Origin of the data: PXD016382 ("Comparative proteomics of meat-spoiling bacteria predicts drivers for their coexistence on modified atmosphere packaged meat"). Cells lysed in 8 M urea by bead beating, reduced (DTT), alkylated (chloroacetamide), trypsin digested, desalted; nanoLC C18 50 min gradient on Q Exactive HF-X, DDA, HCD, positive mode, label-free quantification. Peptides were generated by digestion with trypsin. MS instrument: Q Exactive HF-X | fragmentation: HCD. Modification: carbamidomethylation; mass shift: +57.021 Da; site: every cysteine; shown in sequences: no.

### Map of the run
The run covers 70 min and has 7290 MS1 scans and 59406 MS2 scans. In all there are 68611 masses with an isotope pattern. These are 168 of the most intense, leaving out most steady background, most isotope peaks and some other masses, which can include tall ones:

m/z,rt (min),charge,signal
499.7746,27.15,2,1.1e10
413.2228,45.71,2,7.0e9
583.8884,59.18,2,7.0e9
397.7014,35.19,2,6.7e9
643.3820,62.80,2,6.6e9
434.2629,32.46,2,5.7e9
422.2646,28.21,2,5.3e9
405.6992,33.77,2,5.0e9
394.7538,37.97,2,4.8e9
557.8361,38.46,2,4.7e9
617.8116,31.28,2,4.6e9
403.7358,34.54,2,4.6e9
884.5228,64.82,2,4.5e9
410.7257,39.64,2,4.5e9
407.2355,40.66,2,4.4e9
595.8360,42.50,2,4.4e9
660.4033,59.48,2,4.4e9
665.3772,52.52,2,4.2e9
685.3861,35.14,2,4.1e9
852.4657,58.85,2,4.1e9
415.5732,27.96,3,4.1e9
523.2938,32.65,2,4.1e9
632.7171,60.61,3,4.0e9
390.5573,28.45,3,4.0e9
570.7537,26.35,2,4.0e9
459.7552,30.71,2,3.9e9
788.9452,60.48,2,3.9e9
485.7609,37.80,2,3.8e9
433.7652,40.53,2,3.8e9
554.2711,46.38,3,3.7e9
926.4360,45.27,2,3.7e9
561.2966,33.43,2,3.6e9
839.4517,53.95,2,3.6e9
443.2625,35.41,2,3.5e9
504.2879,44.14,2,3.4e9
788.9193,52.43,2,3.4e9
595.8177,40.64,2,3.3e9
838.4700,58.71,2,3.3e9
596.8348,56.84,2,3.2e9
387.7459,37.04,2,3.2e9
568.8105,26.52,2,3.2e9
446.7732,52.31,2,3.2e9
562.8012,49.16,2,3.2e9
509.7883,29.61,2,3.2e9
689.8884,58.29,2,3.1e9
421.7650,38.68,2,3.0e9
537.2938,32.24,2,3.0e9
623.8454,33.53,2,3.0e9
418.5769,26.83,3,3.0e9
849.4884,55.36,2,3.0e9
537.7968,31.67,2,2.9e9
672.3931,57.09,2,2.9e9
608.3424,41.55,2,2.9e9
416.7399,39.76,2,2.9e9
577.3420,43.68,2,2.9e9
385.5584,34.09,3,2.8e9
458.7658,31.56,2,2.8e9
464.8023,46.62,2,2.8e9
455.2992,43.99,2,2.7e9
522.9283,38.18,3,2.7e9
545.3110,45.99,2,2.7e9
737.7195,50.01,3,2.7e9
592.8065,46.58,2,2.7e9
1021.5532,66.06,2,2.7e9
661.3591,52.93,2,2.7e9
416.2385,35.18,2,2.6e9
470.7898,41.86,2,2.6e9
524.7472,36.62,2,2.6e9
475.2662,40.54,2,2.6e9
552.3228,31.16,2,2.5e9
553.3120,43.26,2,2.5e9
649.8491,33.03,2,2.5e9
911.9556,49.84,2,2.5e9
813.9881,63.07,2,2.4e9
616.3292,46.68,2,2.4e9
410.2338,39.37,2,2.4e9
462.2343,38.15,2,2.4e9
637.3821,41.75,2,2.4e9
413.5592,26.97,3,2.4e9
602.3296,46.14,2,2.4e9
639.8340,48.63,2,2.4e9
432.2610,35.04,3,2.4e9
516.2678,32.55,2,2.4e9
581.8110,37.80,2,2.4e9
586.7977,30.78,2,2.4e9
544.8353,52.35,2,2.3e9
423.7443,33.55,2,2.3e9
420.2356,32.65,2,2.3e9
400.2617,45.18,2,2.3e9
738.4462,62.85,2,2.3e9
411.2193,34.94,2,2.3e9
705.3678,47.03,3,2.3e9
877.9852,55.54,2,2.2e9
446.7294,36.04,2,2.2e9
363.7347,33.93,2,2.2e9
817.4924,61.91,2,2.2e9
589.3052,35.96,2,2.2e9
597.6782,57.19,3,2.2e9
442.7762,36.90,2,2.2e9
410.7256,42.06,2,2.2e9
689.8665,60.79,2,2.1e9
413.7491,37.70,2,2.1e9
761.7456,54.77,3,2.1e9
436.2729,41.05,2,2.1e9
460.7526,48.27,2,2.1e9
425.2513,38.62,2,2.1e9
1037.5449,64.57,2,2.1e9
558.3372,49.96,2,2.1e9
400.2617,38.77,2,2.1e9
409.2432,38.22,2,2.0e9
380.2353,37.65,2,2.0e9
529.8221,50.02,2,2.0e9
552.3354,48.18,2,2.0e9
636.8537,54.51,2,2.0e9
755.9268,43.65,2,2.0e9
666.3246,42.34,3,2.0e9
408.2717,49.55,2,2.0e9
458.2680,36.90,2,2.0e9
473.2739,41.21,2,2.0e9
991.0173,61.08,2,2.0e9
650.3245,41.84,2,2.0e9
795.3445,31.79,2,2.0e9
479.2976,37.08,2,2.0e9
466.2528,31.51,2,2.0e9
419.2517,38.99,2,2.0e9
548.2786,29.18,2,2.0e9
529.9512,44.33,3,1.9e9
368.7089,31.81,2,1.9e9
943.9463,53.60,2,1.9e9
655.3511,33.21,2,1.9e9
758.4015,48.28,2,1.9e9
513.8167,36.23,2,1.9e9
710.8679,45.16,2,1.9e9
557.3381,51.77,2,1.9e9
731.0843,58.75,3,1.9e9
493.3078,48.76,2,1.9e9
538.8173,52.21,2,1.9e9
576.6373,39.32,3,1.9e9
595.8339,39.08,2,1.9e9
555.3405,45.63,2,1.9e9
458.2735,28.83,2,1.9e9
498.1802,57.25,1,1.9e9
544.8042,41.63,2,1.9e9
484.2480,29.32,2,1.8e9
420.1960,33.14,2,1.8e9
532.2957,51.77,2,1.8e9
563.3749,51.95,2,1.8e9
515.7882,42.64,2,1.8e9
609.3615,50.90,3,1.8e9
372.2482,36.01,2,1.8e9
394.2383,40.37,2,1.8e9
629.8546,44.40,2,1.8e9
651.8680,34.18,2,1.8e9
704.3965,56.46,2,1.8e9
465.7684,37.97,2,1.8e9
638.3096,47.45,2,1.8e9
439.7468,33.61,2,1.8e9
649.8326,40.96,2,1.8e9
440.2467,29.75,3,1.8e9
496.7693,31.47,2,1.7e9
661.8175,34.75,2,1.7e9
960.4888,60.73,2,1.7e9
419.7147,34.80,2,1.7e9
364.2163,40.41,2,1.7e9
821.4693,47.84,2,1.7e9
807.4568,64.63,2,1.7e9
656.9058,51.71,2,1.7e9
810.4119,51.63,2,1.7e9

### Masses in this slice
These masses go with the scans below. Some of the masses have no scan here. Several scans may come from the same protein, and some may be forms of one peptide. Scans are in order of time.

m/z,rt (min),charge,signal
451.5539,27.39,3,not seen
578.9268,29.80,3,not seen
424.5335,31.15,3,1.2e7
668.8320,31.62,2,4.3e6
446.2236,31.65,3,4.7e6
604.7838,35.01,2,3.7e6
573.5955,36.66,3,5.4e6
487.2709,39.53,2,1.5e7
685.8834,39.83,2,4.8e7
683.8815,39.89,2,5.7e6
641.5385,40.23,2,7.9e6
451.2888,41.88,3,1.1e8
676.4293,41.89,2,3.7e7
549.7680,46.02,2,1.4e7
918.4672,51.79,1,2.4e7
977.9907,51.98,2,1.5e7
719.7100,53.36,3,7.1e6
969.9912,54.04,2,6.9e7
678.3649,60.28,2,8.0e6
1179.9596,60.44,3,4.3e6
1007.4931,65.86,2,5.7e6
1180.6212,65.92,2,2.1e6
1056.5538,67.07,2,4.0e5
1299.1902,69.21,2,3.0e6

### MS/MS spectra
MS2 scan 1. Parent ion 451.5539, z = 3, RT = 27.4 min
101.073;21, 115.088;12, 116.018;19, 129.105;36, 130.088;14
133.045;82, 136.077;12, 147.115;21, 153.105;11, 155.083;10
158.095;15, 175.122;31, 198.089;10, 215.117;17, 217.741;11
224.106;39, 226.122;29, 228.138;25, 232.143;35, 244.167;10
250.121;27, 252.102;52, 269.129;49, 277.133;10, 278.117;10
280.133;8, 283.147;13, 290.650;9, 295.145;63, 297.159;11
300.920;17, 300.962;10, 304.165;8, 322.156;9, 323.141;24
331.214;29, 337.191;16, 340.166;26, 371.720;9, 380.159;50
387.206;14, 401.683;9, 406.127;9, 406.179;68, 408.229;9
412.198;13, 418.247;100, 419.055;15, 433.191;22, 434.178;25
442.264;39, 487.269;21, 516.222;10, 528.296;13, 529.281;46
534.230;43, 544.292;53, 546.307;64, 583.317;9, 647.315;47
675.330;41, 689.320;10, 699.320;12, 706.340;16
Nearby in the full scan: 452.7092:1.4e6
Peptide call: KM(ox)EELCQSVGR, near certain
Interpreted peaks:
ion	m/z
y1 +R	175.12
y2 +G	232.14
y3 +V	331.21
y4 +S	418.25
y5 +Q	546.31
y6 +C	706.34
b4	534.23
b5 +L	647.32
y1-NH3	158.10
y2-NH3	215.12
y5-H2O	528.30
y5-NH3	529.28
b4-H2O	516.22
b5-CH4SO	583.32
immonium Q	101.07
immonium C(cam)	133.05

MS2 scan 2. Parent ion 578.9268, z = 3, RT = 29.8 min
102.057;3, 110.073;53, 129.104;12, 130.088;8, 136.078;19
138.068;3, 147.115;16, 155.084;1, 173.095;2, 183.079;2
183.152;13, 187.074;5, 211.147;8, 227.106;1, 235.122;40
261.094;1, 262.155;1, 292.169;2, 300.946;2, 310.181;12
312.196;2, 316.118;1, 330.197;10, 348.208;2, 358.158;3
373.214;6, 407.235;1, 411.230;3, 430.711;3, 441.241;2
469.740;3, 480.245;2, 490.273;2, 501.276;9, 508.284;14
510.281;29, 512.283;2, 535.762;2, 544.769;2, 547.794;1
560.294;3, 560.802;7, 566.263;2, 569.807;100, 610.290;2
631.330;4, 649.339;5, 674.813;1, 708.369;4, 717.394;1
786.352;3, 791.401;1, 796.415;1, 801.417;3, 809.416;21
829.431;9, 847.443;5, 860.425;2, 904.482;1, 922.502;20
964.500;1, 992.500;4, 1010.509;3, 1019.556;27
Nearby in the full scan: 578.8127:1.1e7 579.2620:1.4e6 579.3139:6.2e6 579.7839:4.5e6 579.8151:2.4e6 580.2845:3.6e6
Peptide call: EAGEEMEVSQM(ox)HVSR, very likely
Interpreted peaks:
ion	m/z
y2 +SR	262.16
y7	860.43
y7++	430.71
y8++ +V	480.25
y9++ +E	544.77
y10++ +M	610.29
y11++ +E	674.81
y7-CH4SO	796.42
y9-H2O++	535.76
b2-H2O	183.08
a1	102.06
a2	173.10
immonium H	110.07
Looks chimeric with: HPLTEAPTYK/2 at m/z 578.81, with y1 147.12, b2 235.12, y2 310.18, b3 348.21, y3 411.23, y4 508.28, b6 649.34, y6 708.37, y7 809.42, b8 847.44, y8 922.50, b9 1010.51, y9 1019.56

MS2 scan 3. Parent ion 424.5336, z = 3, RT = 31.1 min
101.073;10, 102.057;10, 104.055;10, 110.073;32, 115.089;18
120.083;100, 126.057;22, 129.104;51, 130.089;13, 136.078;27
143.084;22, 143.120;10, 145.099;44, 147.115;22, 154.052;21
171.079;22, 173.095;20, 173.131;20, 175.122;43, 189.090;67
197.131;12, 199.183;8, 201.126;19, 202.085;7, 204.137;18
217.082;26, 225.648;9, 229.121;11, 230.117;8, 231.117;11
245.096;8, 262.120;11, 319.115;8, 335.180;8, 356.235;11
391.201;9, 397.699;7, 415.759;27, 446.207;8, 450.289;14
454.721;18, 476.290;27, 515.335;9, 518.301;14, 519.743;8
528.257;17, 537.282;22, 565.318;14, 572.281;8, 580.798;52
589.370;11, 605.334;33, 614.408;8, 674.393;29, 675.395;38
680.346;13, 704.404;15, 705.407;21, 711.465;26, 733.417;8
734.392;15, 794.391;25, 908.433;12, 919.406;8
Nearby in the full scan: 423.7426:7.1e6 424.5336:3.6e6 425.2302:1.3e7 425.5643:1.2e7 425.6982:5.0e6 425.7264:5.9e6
Peptide call: SEFNNDDFKR, near certain
Interpreted peaks:
ion	m/z
y1 +R	175.12
y3 +FK	450.29
y3++	225.65
y4 +D	565.32
y5 +D	680.35
y6 +N	794.39
y6++	397.70
y7 +N	908.43
y7++	454.72
y8++ +F	528.26
b2 +SE	217.08
y7-NH3++	446.21
y8-NH3++	519.74
a2	189.09
int DFK	391.20
immonium E	102.06
immonium F	120.08

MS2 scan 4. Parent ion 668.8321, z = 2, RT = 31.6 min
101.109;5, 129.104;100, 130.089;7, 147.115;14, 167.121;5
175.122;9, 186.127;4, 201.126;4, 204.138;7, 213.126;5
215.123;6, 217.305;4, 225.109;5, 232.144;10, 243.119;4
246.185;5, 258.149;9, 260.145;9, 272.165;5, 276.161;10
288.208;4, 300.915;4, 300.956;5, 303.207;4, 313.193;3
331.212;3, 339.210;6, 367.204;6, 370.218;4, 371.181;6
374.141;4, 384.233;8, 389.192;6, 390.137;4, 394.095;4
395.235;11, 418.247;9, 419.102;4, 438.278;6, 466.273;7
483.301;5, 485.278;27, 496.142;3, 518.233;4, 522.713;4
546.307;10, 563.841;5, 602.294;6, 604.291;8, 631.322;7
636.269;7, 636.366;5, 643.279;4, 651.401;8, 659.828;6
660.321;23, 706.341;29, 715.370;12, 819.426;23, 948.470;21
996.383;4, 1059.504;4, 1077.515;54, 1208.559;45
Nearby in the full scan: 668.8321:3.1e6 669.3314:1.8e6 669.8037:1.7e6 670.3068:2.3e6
Relative to scan 1, this peptide measures about 15.99 Da lighter. Recurring here: scan 1's y1, y2, y3, y4, y5 and y6. Moved by the same mass: that scan's b4 to 518.23, b5 to 631.32.
Peptide call: KMEELCQSVGR, near certain
Interpreted peaks:
ion	m/z
y1 +R	175.12
y2 +G	232.14
y3 +V	331.21
y4 +S	418.25
y5 +Q	546.31
y6 +C	706.34
y7 +L	819.43
y8 +E	948.47
y9 +E	1077.52
y10 +M	1208.56
b2 +KM	260.15
b3 +E	389.19
b4 +E	518.23
b5 +L	631.32
y9-H2O	1059.50
b2-NH3	243.12
b3-H2O	371.18
a1	101.11
precursor-H2O++	659.83
precursor-NH3++	660.32
int MEE	390.14

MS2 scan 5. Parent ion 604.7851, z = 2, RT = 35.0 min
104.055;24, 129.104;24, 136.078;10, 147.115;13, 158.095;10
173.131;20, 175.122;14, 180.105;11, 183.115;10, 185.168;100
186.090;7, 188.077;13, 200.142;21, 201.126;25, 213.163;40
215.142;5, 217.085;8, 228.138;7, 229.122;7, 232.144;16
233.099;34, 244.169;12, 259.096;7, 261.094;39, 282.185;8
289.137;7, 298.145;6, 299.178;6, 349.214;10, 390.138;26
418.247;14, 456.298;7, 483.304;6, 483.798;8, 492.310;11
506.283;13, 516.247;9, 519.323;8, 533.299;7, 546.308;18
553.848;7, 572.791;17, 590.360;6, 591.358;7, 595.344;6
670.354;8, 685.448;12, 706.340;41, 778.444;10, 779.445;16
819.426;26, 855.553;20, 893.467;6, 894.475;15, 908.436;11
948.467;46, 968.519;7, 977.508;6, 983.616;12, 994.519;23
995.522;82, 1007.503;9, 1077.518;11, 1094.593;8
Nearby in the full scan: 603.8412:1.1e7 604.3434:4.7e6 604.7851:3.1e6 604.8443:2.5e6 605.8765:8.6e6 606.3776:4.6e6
Relative to scan 4, this peptide measures about 128.09 Da lighter. The peaks in common include scan 4's y1, y2, y4, y5, y6, y7, y8 and y9. Shifted by that mass: that scan's b3 to 261.09 (b2 here), b4 to 390.14 (b3 here).
Peptide call: MEELCQSVGR, near certain
Interpreted peaks:
ion	m/z
y1 +R	175.12
y2 +G	232.14
y4 +SV	418.25
y5 +Q	546.31
y6 +C	706.34
y7 +L	819.43
y8 +E	948.47
y9 +E	1077.52
b2 +ME	261.09
b3 +E	390.14
y1-NH3	158.10
a2	233.10
immonium M	104.06
Looks chimeric with: IVTDSTAGLTTK/2 at m/z 603.84, with y1 147.12, b2 213.16, y3 349.21, y5 519.32, y6 590.36, y8 778.44, y9 893.47, y10 994.52

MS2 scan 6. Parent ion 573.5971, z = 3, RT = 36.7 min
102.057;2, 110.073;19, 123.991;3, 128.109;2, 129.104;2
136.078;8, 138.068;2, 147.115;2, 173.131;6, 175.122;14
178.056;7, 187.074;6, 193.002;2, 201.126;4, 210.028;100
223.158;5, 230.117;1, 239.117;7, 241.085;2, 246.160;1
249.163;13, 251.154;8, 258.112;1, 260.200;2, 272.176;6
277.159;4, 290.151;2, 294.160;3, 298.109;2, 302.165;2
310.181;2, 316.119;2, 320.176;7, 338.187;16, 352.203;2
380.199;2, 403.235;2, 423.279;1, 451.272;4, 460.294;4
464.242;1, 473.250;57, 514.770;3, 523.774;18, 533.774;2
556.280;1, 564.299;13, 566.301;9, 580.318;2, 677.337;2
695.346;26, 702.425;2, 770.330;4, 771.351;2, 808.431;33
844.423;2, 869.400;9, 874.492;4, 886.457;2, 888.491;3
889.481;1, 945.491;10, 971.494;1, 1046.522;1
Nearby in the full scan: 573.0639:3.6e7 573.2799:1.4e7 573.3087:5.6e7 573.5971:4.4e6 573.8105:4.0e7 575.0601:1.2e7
Peptide call: EAGEEMEVSQMHVSR, toss-up
Interpreted peaks:
ion	m/z
y1 +R	175.12
y7	844.42
b3 +EAG	258.11
a1	102.06
a3	230.12
immonium H	110.07

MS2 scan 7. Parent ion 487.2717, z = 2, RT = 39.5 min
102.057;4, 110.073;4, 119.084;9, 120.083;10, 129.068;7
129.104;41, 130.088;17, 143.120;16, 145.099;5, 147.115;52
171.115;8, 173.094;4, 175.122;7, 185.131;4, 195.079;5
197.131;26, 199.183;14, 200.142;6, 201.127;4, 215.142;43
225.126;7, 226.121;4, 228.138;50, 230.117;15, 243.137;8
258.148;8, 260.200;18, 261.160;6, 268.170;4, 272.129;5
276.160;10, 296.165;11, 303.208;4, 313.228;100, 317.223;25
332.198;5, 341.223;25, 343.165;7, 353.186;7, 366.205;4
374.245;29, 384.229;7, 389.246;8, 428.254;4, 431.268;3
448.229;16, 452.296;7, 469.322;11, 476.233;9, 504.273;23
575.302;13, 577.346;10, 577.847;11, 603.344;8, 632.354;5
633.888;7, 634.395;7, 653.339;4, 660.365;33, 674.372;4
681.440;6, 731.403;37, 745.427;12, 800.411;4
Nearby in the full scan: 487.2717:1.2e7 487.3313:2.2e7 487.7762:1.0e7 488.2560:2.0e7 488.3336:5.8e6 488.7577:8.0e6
Peptide call: QIVEDLEK, near certain
Interpreted peaks:
ion	m/z
y1 +K	147.12
y2 +E	276.16
y3 +L	389.25
y4 +D	504.27
b3 +QIV	341.22
y1-H2O	129.10
y1-NH3	130.09
y2-H2O	258.15
b2-NH3	225.13
a3	313.23
immonium E	102.06

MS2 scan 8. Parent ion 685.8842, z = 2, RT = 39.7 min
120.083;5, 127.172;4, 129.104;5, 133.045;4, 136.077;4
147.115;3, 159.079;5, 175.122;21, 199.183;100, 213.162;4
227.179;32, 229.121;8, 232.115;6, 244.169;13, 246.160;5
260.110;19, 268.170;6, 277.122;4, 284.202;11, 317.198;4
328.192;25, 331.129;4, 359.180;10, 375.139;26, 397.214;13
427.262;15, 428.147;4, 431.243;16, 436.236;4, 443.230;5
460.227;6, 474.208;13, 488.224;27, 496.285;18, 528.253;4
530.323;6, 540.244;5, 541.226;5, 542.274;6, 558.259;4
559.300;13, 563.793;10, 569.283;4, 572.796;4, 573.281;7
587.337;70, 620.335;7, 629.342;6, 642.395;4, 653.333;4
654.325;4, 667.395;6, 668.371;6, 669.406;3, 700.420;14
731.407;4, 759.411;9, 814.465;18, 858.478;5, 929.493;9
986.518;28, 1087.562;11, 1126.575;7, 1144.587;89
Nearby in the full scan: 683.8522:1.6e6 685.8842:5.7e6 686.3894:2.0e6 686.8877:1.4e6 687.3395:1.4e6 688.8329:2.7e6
Peptide call: IIGTGDNIGVNAAR, near certain
Interpreted peaks:
ion	m/z
y1 +R	175.12
y2 +A	246.16
y3 +A	317.20
y4 +N	431.24
y6 +GV	587.34
y7 +I	700.42
y8 +N	814.47
y9 +D	929.49
y10 +G	986.52
y11 +T	1087.56
y12 +G	1144.59
y12++	572.80
y13++ +I	629.34
b2 +II	227.18
b3 +G	284.20
y12-H2O	1126.58
y12-H2O++	563.79
y13-H2O++	620.34
b7-H2O	653.33
b7-NH3	654.33
a2	199.18
int GT	159.08
int GTGD	331.13

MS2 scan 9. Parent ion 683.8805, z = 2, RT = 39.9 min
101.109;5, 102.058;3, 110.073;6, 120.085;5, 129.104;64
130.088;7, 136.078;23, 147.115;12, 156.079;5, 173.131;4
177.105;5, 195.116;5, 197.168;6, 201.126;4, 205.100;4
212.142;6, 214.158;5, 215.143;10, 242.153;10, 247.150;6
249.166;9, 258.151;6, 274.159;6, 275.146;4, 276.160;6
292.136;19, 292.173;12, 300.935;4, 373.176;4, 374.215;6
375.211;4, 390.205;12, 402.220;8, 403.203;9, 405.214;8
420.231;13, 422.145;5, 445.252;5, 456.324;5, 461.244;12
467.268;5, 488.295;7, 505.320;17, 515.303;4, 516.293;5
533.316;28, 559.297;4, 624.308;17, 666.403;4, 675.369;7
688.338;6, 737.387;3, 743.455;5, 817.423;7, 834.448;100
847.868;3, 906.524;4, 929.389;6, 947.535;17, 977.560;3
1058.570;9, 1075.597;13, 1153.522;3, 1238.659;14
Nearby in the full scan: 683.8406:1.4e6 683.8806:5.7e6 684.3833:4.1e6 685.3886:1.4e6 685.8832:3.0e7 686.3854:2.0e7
Peptide call: KYQIPIYANEK, near certain
Interpreted peaks:
ion	m/z
y1 +K	147.12
y2 +E	276.16
y3 +N	390.21
y4 +A	461.24
y5 +Y	624.31
y7 +PI	834.45
y8 +I	947.54
y9 +Q	1075.60
y10 +Y	1238.66
b2 +KY	292.17
b3 +Q	420.23
b4 +I	533.32
b6 +PI	743.46
b7 +Y	906.52
b8 +A	977.56
y1-H2O	129.10
y1-NH3	130.09
y2-H2O	258.15
y3-NH3	373.18
y7-NH3	817.42
y9-NH3	1058.57
b2-H2O	274.16
b2-NH3	275.15
b3-H2O	402.22
b3-NH3	403.20
b4-H2O	515.30
b4-NH3	516.29
b7-NH3++	445.25
a1	101.11
a4	505.32
precursor-NH3++	675.37
int QI-CO	214.16
int QI	242.15
int YQ	292.14
int PIY	374.22
int PIYAN	559.30
int PIYANE	688.34
immonium Y	136.08

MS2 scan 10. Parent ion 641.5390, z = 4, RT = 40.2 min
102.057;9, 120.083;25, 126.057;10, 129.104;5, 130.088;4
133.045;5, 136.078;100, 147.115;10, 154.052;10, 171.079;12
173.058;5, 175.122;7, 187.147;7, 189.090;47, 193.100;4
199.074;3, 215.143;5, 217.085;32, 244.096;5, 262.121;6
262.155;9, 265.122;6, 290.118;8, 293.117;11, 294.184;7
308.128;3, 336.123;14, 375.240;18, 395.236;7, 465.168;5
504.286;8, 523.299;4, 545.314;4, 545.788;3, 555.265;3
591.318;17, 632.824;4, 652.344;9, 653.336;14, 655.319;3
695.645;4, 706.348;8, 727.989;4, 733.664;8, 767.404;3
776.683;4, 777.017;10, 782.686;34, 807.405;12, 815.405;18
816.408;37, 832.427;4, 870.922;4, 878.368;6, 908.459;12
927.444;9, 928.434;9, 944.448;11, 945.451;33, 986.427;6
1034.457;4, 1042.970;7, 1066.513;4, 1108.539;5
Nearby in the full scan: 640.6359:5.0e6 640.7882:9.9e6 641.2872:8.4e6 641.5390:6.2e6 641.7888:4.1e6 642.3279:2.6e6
Peptide call: SEFNNDDFKREEEDTDSEISR picked at isotope +1, near certain
Interpreted peaks:
ion	m/z
y1 +R	175.12
y2 +S	262.16
y3 +I	375.24
y4 +E	504.29
y5 +S	591.32
y6 +D	706.35
y14++	870.92
y15++ +D	928.43
y17++ +ND	1042.97
y17+++	695.65
y18+++ +N	733.66
y19+++ +F	782.69
b2 +SE	217.09
b14++	878.37
y17-NH3++	1034.46
b2-H2O	199.07
a2	189.09
immonium E	102.06
immonium F	120.08

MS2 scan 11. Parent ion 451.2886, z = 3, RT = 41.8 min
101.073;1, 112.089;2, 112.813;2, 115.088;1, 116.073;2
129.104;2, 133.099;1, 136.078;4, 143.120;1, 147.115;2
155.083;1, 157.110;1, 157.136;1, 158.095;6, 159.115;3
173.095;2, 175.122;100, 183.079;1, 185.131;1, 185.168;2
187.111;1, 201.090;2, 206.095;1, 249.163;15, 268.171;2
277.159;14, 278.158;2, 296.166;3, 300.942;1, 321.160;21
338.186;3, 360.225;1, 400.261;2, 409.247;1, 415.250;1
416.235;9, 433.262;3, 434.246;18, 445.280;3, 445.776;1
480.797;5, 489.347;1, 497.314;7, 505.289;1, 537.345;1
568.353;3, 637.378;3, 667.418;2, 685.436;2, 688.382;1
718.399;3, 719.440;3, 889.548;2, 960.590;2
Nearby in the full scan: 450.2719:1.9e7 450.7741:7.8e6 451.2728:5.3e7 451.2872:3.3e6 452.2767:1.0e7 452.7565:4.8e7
Peptide call: KTLLTQVAPPGVK, very likely
Interpreted peaks:
ion	m/z
y1 +K	147.12
y4 +PGV	400.26
y5 +P	497.31
y5++	249.16
y6 +A	568.35
y7 +V	667.42
b6	685.44
y1-H2O	129.10
precursor-H2O+++	445.28
immonium Q	101.07

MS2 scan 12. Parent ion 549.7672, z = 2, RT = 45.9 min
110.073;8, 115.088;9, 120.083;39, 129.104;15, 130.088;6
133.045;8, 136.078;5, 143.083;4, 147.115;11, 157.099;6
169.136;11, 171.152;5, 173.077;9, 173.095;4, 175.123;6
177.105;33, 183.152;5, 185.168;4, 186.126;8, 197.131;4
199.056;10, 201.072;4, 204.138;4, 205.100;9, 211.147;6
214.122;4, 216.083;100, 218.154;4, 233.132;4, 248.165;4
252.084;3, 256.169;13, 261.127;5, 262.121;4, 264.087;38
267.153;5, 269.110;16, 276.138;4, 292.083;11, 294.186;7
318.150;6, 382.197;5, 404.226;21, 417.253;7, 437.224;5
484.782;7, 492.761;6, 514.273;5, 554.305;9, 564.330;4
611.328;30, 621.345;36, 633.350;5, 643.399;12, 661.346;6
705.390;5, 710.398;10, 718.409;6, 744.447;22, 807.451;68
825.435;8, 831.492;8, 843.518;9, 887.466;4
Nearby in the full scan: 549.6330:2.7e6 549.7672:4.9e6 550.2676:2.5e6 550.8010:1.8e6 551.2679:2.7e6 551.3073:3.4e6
Peptide call: CMPVGPYFK, near certain
Interpreted peaks:
ion	m/z
y1 +K	147.12
y2 +F	294.19
y4 +PY	554.31
y5 +G	611.33
y6 +V	710.40
y7 +P	807.45
y7++	404.23
b2 +CM	292.08
y1-H2O	129.10
y1-NH3	130.09
a1	133.05
a2	264.09
int GPY	318.15
int PVGPY	514.27
int PVGPYF	661.35
immonium F	120.08
immonium Y	136.08

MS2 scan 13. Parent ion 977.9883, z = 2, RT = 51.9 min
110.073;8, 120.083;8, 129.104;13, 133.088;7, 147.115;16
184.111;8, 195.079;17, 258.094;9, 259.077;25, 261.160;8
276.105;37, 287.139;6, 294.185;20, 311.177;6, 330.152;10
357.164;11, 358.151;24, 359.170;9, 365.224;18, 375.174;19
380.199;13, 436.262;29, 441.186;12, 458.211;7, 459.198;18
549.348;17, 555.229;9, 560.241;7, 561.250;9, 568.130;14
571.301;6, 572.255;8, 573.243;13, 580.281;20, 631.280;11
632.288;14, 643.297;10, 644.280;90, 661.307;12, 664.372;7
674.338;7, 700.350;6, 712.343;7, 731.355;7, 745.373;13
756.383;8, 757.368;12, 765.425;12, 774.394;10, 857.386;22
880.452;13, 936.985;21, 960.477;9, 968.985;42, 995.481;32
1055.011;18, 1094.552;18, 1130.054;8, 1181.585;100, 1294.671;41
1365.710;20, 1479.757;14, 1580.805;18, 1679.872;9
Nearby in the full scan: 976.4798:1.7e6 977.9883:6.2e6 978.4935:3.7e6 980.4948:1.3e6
Peptide call: QM(ox)VTNAISVDDTDIAAFK, near certain
Interpreted peaks:
ion	m/z
y1 +K	147.12
y2 +F	294.19
y3 +A	365.22
y4 +A	436.26
y5 +I	549.35
y6 +D	664.37
y7 +T	765.43
y8 +D	880.45
y9 +D	995.48
y10 +V	1094.55
y11 +S	1181.59
y12 +I	1294.67
y13 +A	1365.71
y14 +N	1479.76
y15 +T	1580.81
y16 +V	1679.87
b2 +QM(ox)	276.11
b3 +V	375.17
b6 +TNA	661.31
b7 +I	774.39
y1-H2O	129.10
b2-H2O	258.09
b2-NH3	259.08
b3-CH4SO	311.18
b3-H2O	357.16
b3-NH3	358.15
b4-H2O	458.21
b4-NH3	459.20
b5-H2O	572.26
b5-NH3	573.24
b6-H2O	643.30
b6-NH3	644.28
b7-H2O	756.38
b7-NH3	757.37
precursor-H2O++	968.99
int TNA	287.14
immonium F	120.08

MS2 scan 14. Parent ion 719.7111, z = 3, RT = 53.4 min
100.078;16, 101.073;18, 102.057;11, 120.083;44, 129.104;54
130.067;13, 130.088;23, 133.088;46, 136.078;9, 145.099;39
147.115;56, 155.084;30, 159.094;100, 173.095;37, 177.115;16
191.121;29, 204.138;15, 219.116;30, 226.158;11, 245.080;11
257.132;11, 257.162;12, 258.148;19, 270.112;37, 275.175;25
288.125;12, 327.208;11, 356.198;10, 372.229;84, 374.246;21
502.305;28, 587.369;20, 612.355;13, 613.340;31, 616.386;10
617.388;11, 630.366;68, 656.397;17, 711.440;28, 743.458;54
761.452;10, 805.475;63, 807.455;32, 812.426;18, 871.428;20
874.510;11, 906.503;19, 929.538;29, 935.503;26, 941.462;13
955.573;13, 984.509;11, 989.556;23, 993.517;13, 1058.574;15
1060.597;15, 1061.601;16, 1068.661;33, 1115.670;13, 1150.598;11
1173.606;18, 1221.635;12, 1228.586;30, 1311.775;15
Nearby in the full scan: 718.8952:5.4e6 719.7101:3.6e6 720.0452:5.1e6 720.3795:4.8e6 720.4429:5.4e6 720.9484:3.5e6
Peptide call: ATDPTKEQIDEWIQQVQK, near certain
Interpreted peaks:
ion	m/z
y1 +K	147.12
y2 +Q	275.18
y3 +V	374.25
y4 +Q	502.31
y5 +Q	630.37
y6 +I	743.46
y6++	372.23
y7 +W	929.54
y8 +E	1058.57
y9 +D	1173.61
y15++	935.50
b2 +AT	173.10
b3 +D	288.13
b8	871.43
b9 +I	984.51
b11 +DE	1228.59
y1-H2O	129.10
y1-NH3	130.09
y2-NH3	258.15
y5-NH3	613.34
b2-H2O	155.08
b3-H2O	270.11
a2	145.10
int DE	245.08
int PTK	327.21
int QQV	356.20
immonium Q	101.07
immonium E	102.06
immonium W	159.09

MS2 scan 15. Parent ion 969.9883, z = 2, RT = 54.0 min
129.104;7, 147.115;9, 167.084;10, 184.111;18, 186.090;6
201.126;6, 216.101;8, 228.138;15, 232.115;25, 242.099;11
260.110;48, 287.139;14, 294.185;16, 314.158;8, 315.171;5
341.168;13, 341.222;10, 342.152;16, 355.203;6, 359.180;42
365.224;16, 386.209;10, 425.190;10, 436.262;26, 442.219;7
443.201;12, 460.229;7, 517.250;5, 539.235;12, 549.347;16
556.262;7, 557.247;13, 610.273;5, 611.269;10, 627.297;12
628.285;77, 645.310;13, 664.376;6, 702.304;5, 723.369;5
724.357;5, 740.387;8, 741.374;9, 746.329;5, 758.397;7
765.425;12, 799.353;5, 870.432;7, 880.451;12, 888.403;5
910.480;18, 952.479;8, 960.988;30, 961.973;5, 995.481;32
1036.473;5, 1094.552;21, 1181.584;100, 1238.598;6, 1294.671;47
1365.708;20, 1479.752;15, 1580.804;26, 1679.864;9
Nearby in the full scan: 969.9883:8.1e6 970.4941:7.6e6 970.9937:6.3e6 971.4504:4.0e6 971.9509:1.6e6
Compared with scan 13, the neutral mass is about 16.00 Da lighter. Shared peaks include scan 13's y9, y10, y11, y12, y13, y14, y15 and y16. Shifted by that mass: scan 13's b2 to 260.11, b3 to 359.18, b6 to 645.31, b7 to 758.40.
Peptide call: QMVTNAISVDDTDIAAFK, near certain
Interpreted peaks:
ion	m/z
y1 +K	147.12
y2 +F	294.19
y3 +A	365.22
y4 +A	436.26
y5 +I	549.35
y6 +D	664.38
y7 +T	765.43
y8 +D	880.45
y9 +D	995.48
y10 +V	1094.55
y11 +S	1181.58
y12 +I	1294.67
y13 +A	1365.71
y14 +N	1479.75
y15 +T	1580.80
y16 +V	1679.86
b2 +QM	260.11
b3 +V	359.18
b4 +T	460.23
b6 +NA	645.31
b7 +I	758.40
y1-H2O	129.10
b2-H2O	242.10
b3-H2O	341.17
b3-NH3	342.15
b4-H2O	442.22
b4-NH3	443.20
b5-H2O	556.26
b5-NH3	557.25
b6-H2O	627.30
b6-NH3	628.29
b7-H2O	740.39
b7-NH3	741.37
a2	232.12
precursor-H2O++	960.99
int NA	186.09
int VT	201.13
int TN	216.10
int TNA	287.14
int VTN	315.17
int VTNA	386.21

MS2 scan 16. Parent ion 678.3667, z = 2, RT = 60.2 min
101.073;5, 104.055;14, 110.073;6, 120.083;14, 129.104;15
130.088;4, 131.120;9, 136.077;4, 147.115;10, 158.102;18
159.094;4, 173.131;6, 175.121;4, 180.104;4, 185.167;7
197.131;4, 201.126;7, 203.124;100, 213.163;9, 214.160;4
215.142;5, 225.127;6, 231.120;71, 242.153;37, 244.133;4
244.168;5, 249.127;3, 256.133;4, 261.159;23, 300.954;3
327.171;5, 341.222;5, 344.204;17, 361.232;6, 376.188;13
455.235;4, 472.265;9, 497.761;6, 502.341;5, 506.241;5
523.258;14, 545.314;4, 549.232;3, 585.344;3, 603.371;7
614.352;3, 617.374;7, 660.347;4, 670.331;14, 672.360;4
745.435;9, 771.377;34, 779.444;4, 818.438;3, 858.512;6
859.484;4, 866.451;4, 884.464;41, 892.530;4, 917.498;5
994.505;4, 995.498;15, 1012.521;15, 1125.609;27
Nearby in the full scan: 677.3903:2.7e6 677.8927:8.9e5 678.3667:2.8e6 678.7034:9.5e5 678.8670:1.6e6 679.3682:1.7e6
Peptide call: MVLQLTFFDNK, near certain
Interpreted peaks:
ion	m/z
y1 +K	147.12
y2 +N	261.16
y3 +D	376.19
y4 +F	523.26
y5 +F	670.33
y6 +T	771.38
y7 +L	884.46
y8 +Q	1012.52
y9 +L	1125.61
b2 +MV	231.12
b3 +L	344.20
b4 +Q	472.27
y1-H2O	129.10
y1-NH3	130.09
y2-NH3	244.13
y7-H2O	866.45
y8-H2O	994.51
y8-NH3	995.50
y8-H2O++	497.76
b4-NH3	455.24
a2	203.12
int VL-CO	185.17
int LT-H2O	197.13
int VL	213.16
int LQ-CO	214.16
int LT	215.14
int LQ	242.15
int TF	249.13
int VLQ	341.22
immonium Q	101.07
immonium M	104.06
immonium F	120.08

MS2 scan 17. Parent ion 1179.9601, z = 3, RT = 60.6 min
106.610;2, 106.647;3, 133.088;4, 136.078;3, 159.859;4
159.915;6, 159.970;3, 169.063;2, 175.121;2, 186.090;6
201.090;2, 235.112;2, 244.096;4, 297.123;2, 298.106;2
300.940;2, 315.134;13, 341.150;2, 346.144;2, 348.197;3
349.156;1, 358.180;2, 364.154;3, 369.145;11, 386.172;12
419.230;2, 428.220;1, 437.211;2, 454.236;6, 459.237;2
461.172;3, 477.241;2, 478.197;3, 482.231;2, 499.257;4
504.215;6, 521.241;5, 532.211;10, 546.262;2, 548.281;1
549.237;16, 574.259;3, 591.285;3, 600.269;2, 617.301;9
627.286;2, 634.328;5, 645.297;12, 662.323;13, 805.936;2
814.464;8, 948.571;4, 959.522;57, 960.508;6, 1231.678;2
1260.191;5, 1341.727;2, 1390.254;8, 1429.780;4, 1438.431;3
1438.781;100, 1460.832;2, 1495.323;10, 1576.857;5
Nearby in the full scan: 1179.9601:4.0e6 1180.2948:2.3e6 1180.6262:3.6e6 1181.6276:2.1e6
Peptide call: ANEAYLPPYGTGGSLYLRPFIIGTGDNIGVNAAR, very likely
Interpreted peaks:
ion	m/z
y1 +R	175.12
y8	814.46
y24++	1231.68
y25++ +G	1260.19
y26++ +Y	1341.73
y27++ +P	1390.25
y28++ +P	1438.78
y29++ +L	1495.32
y30++ +Y	1576.86
b2 +AN	186.09
b3 +E	315.13
b4 +A	386.17
b5 +Y	549.24
b6 +L	662.32
y28-H2O++	1429.78
b2-NH3	169.06
b3-H2O	297.12
b3-NH3	298.11
b4-NH3	369.15
b5-NH3	532.21
b6-NH3	645.30
a4	358.18
a5	521.24
a6	634.33
int EA	201.09
int AY	235.11
int NE	244.10
int EAY-H2O	346.14
int AYL	348.20
int EAY	364.15
int EAYL	477.24
int NEAY	478.20
immonium Y	136.08

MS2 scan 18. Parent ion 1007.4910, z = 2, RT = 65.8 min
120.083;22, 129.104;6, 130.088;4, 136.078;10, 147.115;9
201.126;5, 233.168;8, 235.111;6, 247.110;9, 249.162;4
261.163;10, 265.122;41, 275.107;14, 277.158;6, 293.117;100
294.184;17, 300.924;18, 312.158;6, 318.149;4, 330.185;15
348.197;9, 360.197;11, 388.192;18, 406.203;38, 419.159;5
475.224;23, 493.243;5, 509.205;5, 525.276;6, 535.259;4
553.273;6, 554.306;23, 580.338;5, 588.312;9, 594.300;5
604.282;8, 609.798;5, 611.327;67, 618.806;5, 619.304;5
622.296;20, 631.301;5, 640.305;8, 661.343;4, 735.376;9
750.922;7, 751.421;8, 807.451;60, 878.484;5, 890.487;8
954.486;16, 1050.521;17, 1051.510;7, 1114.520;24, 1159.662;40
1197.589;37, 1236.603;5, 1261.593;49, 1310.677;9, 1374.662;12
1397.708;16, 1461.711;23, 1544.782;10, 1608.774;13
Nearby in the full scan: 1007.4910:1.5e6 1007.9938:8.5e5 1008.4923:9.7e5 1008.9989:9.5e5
Compared with scan 12, this peptide measures about 915.45 Da heavier. The peaks in common include that scan's y1, y2, y4, y5 and y7.
Peptide call: EYIFSIFCM(ox)PVGPYFK, near certain
Interpreted peaks:
ion	m/z
y1 +K	147.12
y2 +F	294.18
y4 +PY	554.31
y5 +G	611.33
y7 +PV	807.45
y8 +M(ox)	954.49
y9 +C	1114.52
y10 +F	1261.59
y10++	631.30
y12 +SI	1461.71
y13 +F	1608.77
b2 +EY	293.12
b3 +I	406.20
b4 +F	553.27
b5 +S	640.31
y1-H2O	129.10
y1-NH3	130.09
y2-NH3	277.16
y5-NH3	594.30
y8-CH4SO	890.49
y9-CH4SO	1050.52
y10-CH4SO	1197.59
y11-CH4SO	1310.68
y12-CH4SO	1397.71
y13-CH4SO	1544.78
b2-H2O	275.11
b3-H2O	388.19
b4-H2O	535.26
b5-H2O	622.30
b6-H2O	735.38
a2	265.12
a4	525.28
int SI	201.13
int IF-CO	233.17
int FS	235.11
int IF	261.16
int GPY	318.15
int IFS-H2O	330.19
int IFS	348.20
int PVGPYF	661.34
immonium F	120.08
immonium Y	136.08

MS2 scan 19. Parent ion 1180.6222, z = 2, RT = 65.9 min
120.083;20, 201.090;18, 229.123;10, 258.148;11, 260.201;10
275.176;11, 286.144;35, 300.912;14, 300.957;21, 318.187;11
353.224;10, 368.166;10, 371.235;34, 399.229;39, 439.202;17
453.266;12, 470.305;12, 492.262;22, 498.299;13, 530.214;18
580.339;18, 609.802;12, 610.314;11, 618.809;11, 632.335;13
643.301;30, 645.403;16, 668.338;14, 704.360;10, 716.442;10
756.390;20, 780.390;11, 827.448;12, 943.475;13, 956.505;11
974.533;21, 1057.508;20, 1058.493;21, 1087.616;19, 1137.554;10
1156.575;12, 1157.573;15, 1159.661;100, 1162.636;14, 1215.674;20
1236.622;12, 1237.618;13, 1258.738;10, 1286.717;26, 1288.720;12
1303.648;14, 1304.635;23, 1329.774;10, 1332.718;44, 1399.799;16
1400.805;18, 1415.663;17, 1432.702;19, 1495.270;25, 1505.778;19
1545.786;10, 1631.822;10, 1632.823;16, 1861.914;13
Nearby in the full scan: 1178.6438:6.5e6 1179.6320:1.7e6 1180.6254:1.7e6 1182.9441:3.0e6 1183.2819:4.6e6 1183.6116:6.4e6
Peptide call: VEGLVTQSIQ(deam)FVDYFDEIQK picked at isotope +1, likely; alternatively VEGLVTQSIQFVDYFDEIQK picked at isotope +2, long shot
The 1 Da shift has two readings: isotope or deamidation.
Interpreted peaks (best match):
ion	m/z
y2 +QK	275.18
y5 +DEI	632.34
y8 +DYF	1057.51
y9 +V	1156.58
y10 +F	1303.65
y11 +Q(deam)	1432.70
y12 +I	1545.79
y13 +S	1632.82
y15 +TQ	1861.91
b2 +VE	229.12
b3 +G	286.14
b4 +L	399.23
b5 +V	498.30
y3-NH3	371.24
y11-NH3	1415.66
a3	258.15
a5	470.31
immonium F	120.08
y9 M+1	1157.57

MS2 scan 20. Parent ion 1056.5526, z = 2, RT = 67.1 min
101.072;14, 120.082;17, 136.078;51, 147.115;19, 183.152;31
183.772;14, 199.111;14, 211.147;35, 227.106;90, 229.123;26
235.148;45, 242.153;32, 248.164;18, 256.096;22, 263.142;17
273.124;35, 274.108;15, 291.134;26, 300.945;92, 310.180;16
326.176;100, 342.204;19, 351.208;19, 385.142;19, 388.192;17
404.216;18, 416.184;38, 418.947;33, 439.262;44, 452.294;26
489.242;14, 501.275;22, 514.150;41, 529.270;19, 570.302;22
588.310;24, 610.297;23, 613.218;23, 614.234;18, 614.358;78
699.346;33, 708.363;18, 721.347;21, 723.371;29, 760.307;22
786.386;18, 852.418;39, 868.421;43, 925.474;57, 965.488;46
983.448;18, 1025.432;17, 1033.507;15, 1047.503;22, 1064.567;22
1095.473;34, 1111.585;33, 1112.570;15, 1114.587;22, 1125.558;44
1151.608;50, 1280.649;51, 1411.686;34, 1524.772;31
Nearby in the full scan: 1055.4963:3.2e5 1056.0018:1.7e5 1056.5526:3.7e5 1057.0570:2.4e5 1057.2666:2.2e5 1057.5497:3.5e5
Peptide call: YVPEVLMESVLELNDAYK, near certain
Interpreted peaks:
ion	m/z
y1 +K	147.12
y2 +Y	310.18
y5 +NDA	610.30
y6 +L	723.37
y7 +E	852.42
y8 +L	965.49
y9 +V	1064.57
y10 +S	1151.61
y11 +E	1280.65
y12 +M	1411.69
y13 +L	1524.77
y16++ +PEV	925.47
b2 +YV	263.14
b4 +PE	489.24
b5 +V	588.31
y15-NH3++	868.42
b5-H2O	570.30
a2	235.15
int VPE	326.18
int EVL	342.20
int PEVL	439.26
int PEVLME	699.35
immonium Y	136.08

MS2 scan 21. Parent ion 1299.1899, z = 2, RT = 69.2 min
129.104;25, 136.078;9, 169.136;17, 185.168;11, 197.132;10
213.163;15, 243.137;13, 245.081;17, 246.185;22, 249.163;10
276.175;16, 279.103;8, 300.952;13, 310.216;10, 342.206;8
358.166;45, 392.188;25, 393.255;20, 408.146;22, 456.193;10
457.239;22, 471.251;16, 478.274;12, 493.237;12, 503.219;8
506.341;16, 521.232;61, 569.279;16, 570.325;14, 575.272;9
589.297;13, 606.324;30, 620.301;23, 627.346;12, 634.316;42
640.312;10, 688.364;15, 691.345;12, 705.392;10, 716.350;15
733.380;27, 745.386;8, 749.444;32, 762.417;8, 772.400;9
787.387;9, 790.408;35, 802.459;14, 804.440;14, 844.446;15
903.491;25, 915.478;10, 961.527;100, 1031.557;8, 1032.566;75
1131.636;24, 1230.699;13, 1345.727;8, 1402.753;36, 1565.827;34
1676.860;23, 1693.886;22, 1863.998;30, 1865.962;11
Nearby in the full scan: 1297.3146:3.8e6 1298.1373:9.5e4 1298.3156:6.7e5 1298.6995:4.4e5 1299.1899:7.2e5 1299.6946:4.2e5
Peptide call: LYDELVGIQYGDVVAPDGWIFKV picked at isotope +1, near certain
Interpreted peaks:
ion	m/z
y2 +KV	246.19
y3 +F	393.26
y4 +I	506.34
y6 +GW	749.44
y8 +PD	961.53
y9 +A	1032.57
y10 +V	1131.64
y11 +V	1230.70
y12 +D	1345.73
y13 +G	1402.75
y14 +Y	1565.83
y15 +Q	1693.89
y17 +GI	1864.00
b3 +LYD	392.19
b4 +E	521.23
b5 +L	634.32
b6 +V	733.38
b7 +G	790.41
b8 +I	903.49
b9 +Q	1031.56
y15-NH3	1676.86
b4-H2O	503.22
b7-H2O	772.40
a2	249.16
a4	493.24
a5	606.32
a6	705.39
a7	762.42
int LV-CO	185.17
int LV	213.16
int EL	243.14
int DE	245.08
int FK	276.18
int YD	279.10
int ELV	342.21
int DEL	358.17
int YDE	408.15
int PDGW	456.19
int DELV	457.24
int PDGWI	569.28
int PDGWIF	716.35
immonium Y	136.08

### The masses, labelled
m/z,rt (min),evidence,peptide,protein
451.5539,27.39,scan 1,KM(ox)EELCQSVGR,"Putative hydrolase, walJ (A0A2X0RMB4)"
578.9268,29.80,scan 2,EAGEEMEVSQM(ox)HVSR,sigB
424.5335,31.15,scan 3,SEFNNDDFKR,Peptidoglycan-binding protein LysM (A0A1D2LUV8)
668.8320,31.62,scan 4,KMEELCQSVGR,"Putative hydrolase, walJ (A0A2X0RMB4)"
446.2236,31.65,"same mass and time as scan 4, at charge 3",KMEELCQSVGR,"Putative hydrolase, walJ (A0A2X0RMB4)"
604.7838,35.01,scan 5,MEELCQSVGR,"Putative hydrolase, walJ (A0A2X0RMB4)"
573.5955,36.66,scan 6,EAGEEMEVSQMHVSR (uncertain),"sigB, if the peptide is right"
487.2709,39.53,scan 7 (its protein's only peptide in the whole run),QIVEDLEK,pnp (rests on one peptide)
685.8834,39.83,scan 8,IIGTGDNIGVNAAR,ilvE
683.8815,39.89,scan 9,KYQIPIYANEK,"Putative hydrolase, walJ (A0A2X0RMB4)"
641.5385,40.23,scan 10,SEFNNDDFKREEEDTDSEISR picked at isotope +1,Peptidoglycan-binding protein LysM (A0A1D2LUV8)
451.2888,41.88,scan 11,KTLLTQVAPPGVK,levE
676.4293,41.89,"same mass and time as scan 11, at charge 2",KTLLTQVAPPGVK,levE
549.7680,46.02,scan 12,CMPVGPYFK,ilvE
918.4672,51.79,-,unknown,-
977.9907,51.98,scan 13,QM(ox)VTNAISVDDTDIAAFK,levE
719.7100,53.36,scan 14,ATDPTKEQIDEWIQQVQK,sigB
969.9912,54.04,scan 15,QMVTNAISVDDTDIAAFK,levE
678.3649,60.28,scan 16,MVLQLTFFDNK,sigB
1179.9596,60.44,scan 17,ANEAYLPPYGTGGSLYLRPFIIGTGDNIGVNAAR,ilvE
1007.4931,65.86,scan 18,EYIFSIFCM(ox)PVGPYFK,ilvE
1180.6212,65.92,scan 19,VEGLVTQSIQ(deam)FVDYFDEIQK picked at isotope +1 (uncertain),DUF1149 domain-containing protein (A0A1D2KE80)
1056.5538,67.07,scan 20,YVPEVLMESVLELNDAYK,trpB
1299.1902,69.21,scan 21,LYDELVGIQYGDVVAPDGWIFKV picked at isotope +1,ilvE

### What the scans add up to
- Scans 1, 4, 5 and 9: 3 peptides of Putative hydrolase, walJ (BTBSAS_50035, A0A2X0RMB4). These scans cover residues 52-62 and 89-99 of its 284 residues.
- Scans 2, 14 and 16: 3 peptides of RNA polymerase sigma factor SigB (sigB, A0A1D2KBV1). These scans cover residues 7-24, 213-223 and 227-241 of its 261 residues. Scan 6 may belong here too.
- Scans 3 and 10: 2 peptides of Peptidoglycan-binding protein LysM (BTBSAS_110091, A0A1D2LUV8). These scans cover residues 2-22 of its 234 residues.
- Scans 8, 12, 17, 18 and 21: 5 peptides of Branched-chain-amino-acid aminotransferase (ilvE, A0A1D2K8Z0). These scans cover residues 110-159 and 317-339 of its 339 residues.
- Scans 11, 13 and 15: 2 peptides of Fructose-specific PTS enzymes: IIB component (levE, A0A2X0QLZ7). These scans cover residues 44-56 and 114-131 of its 161 residues.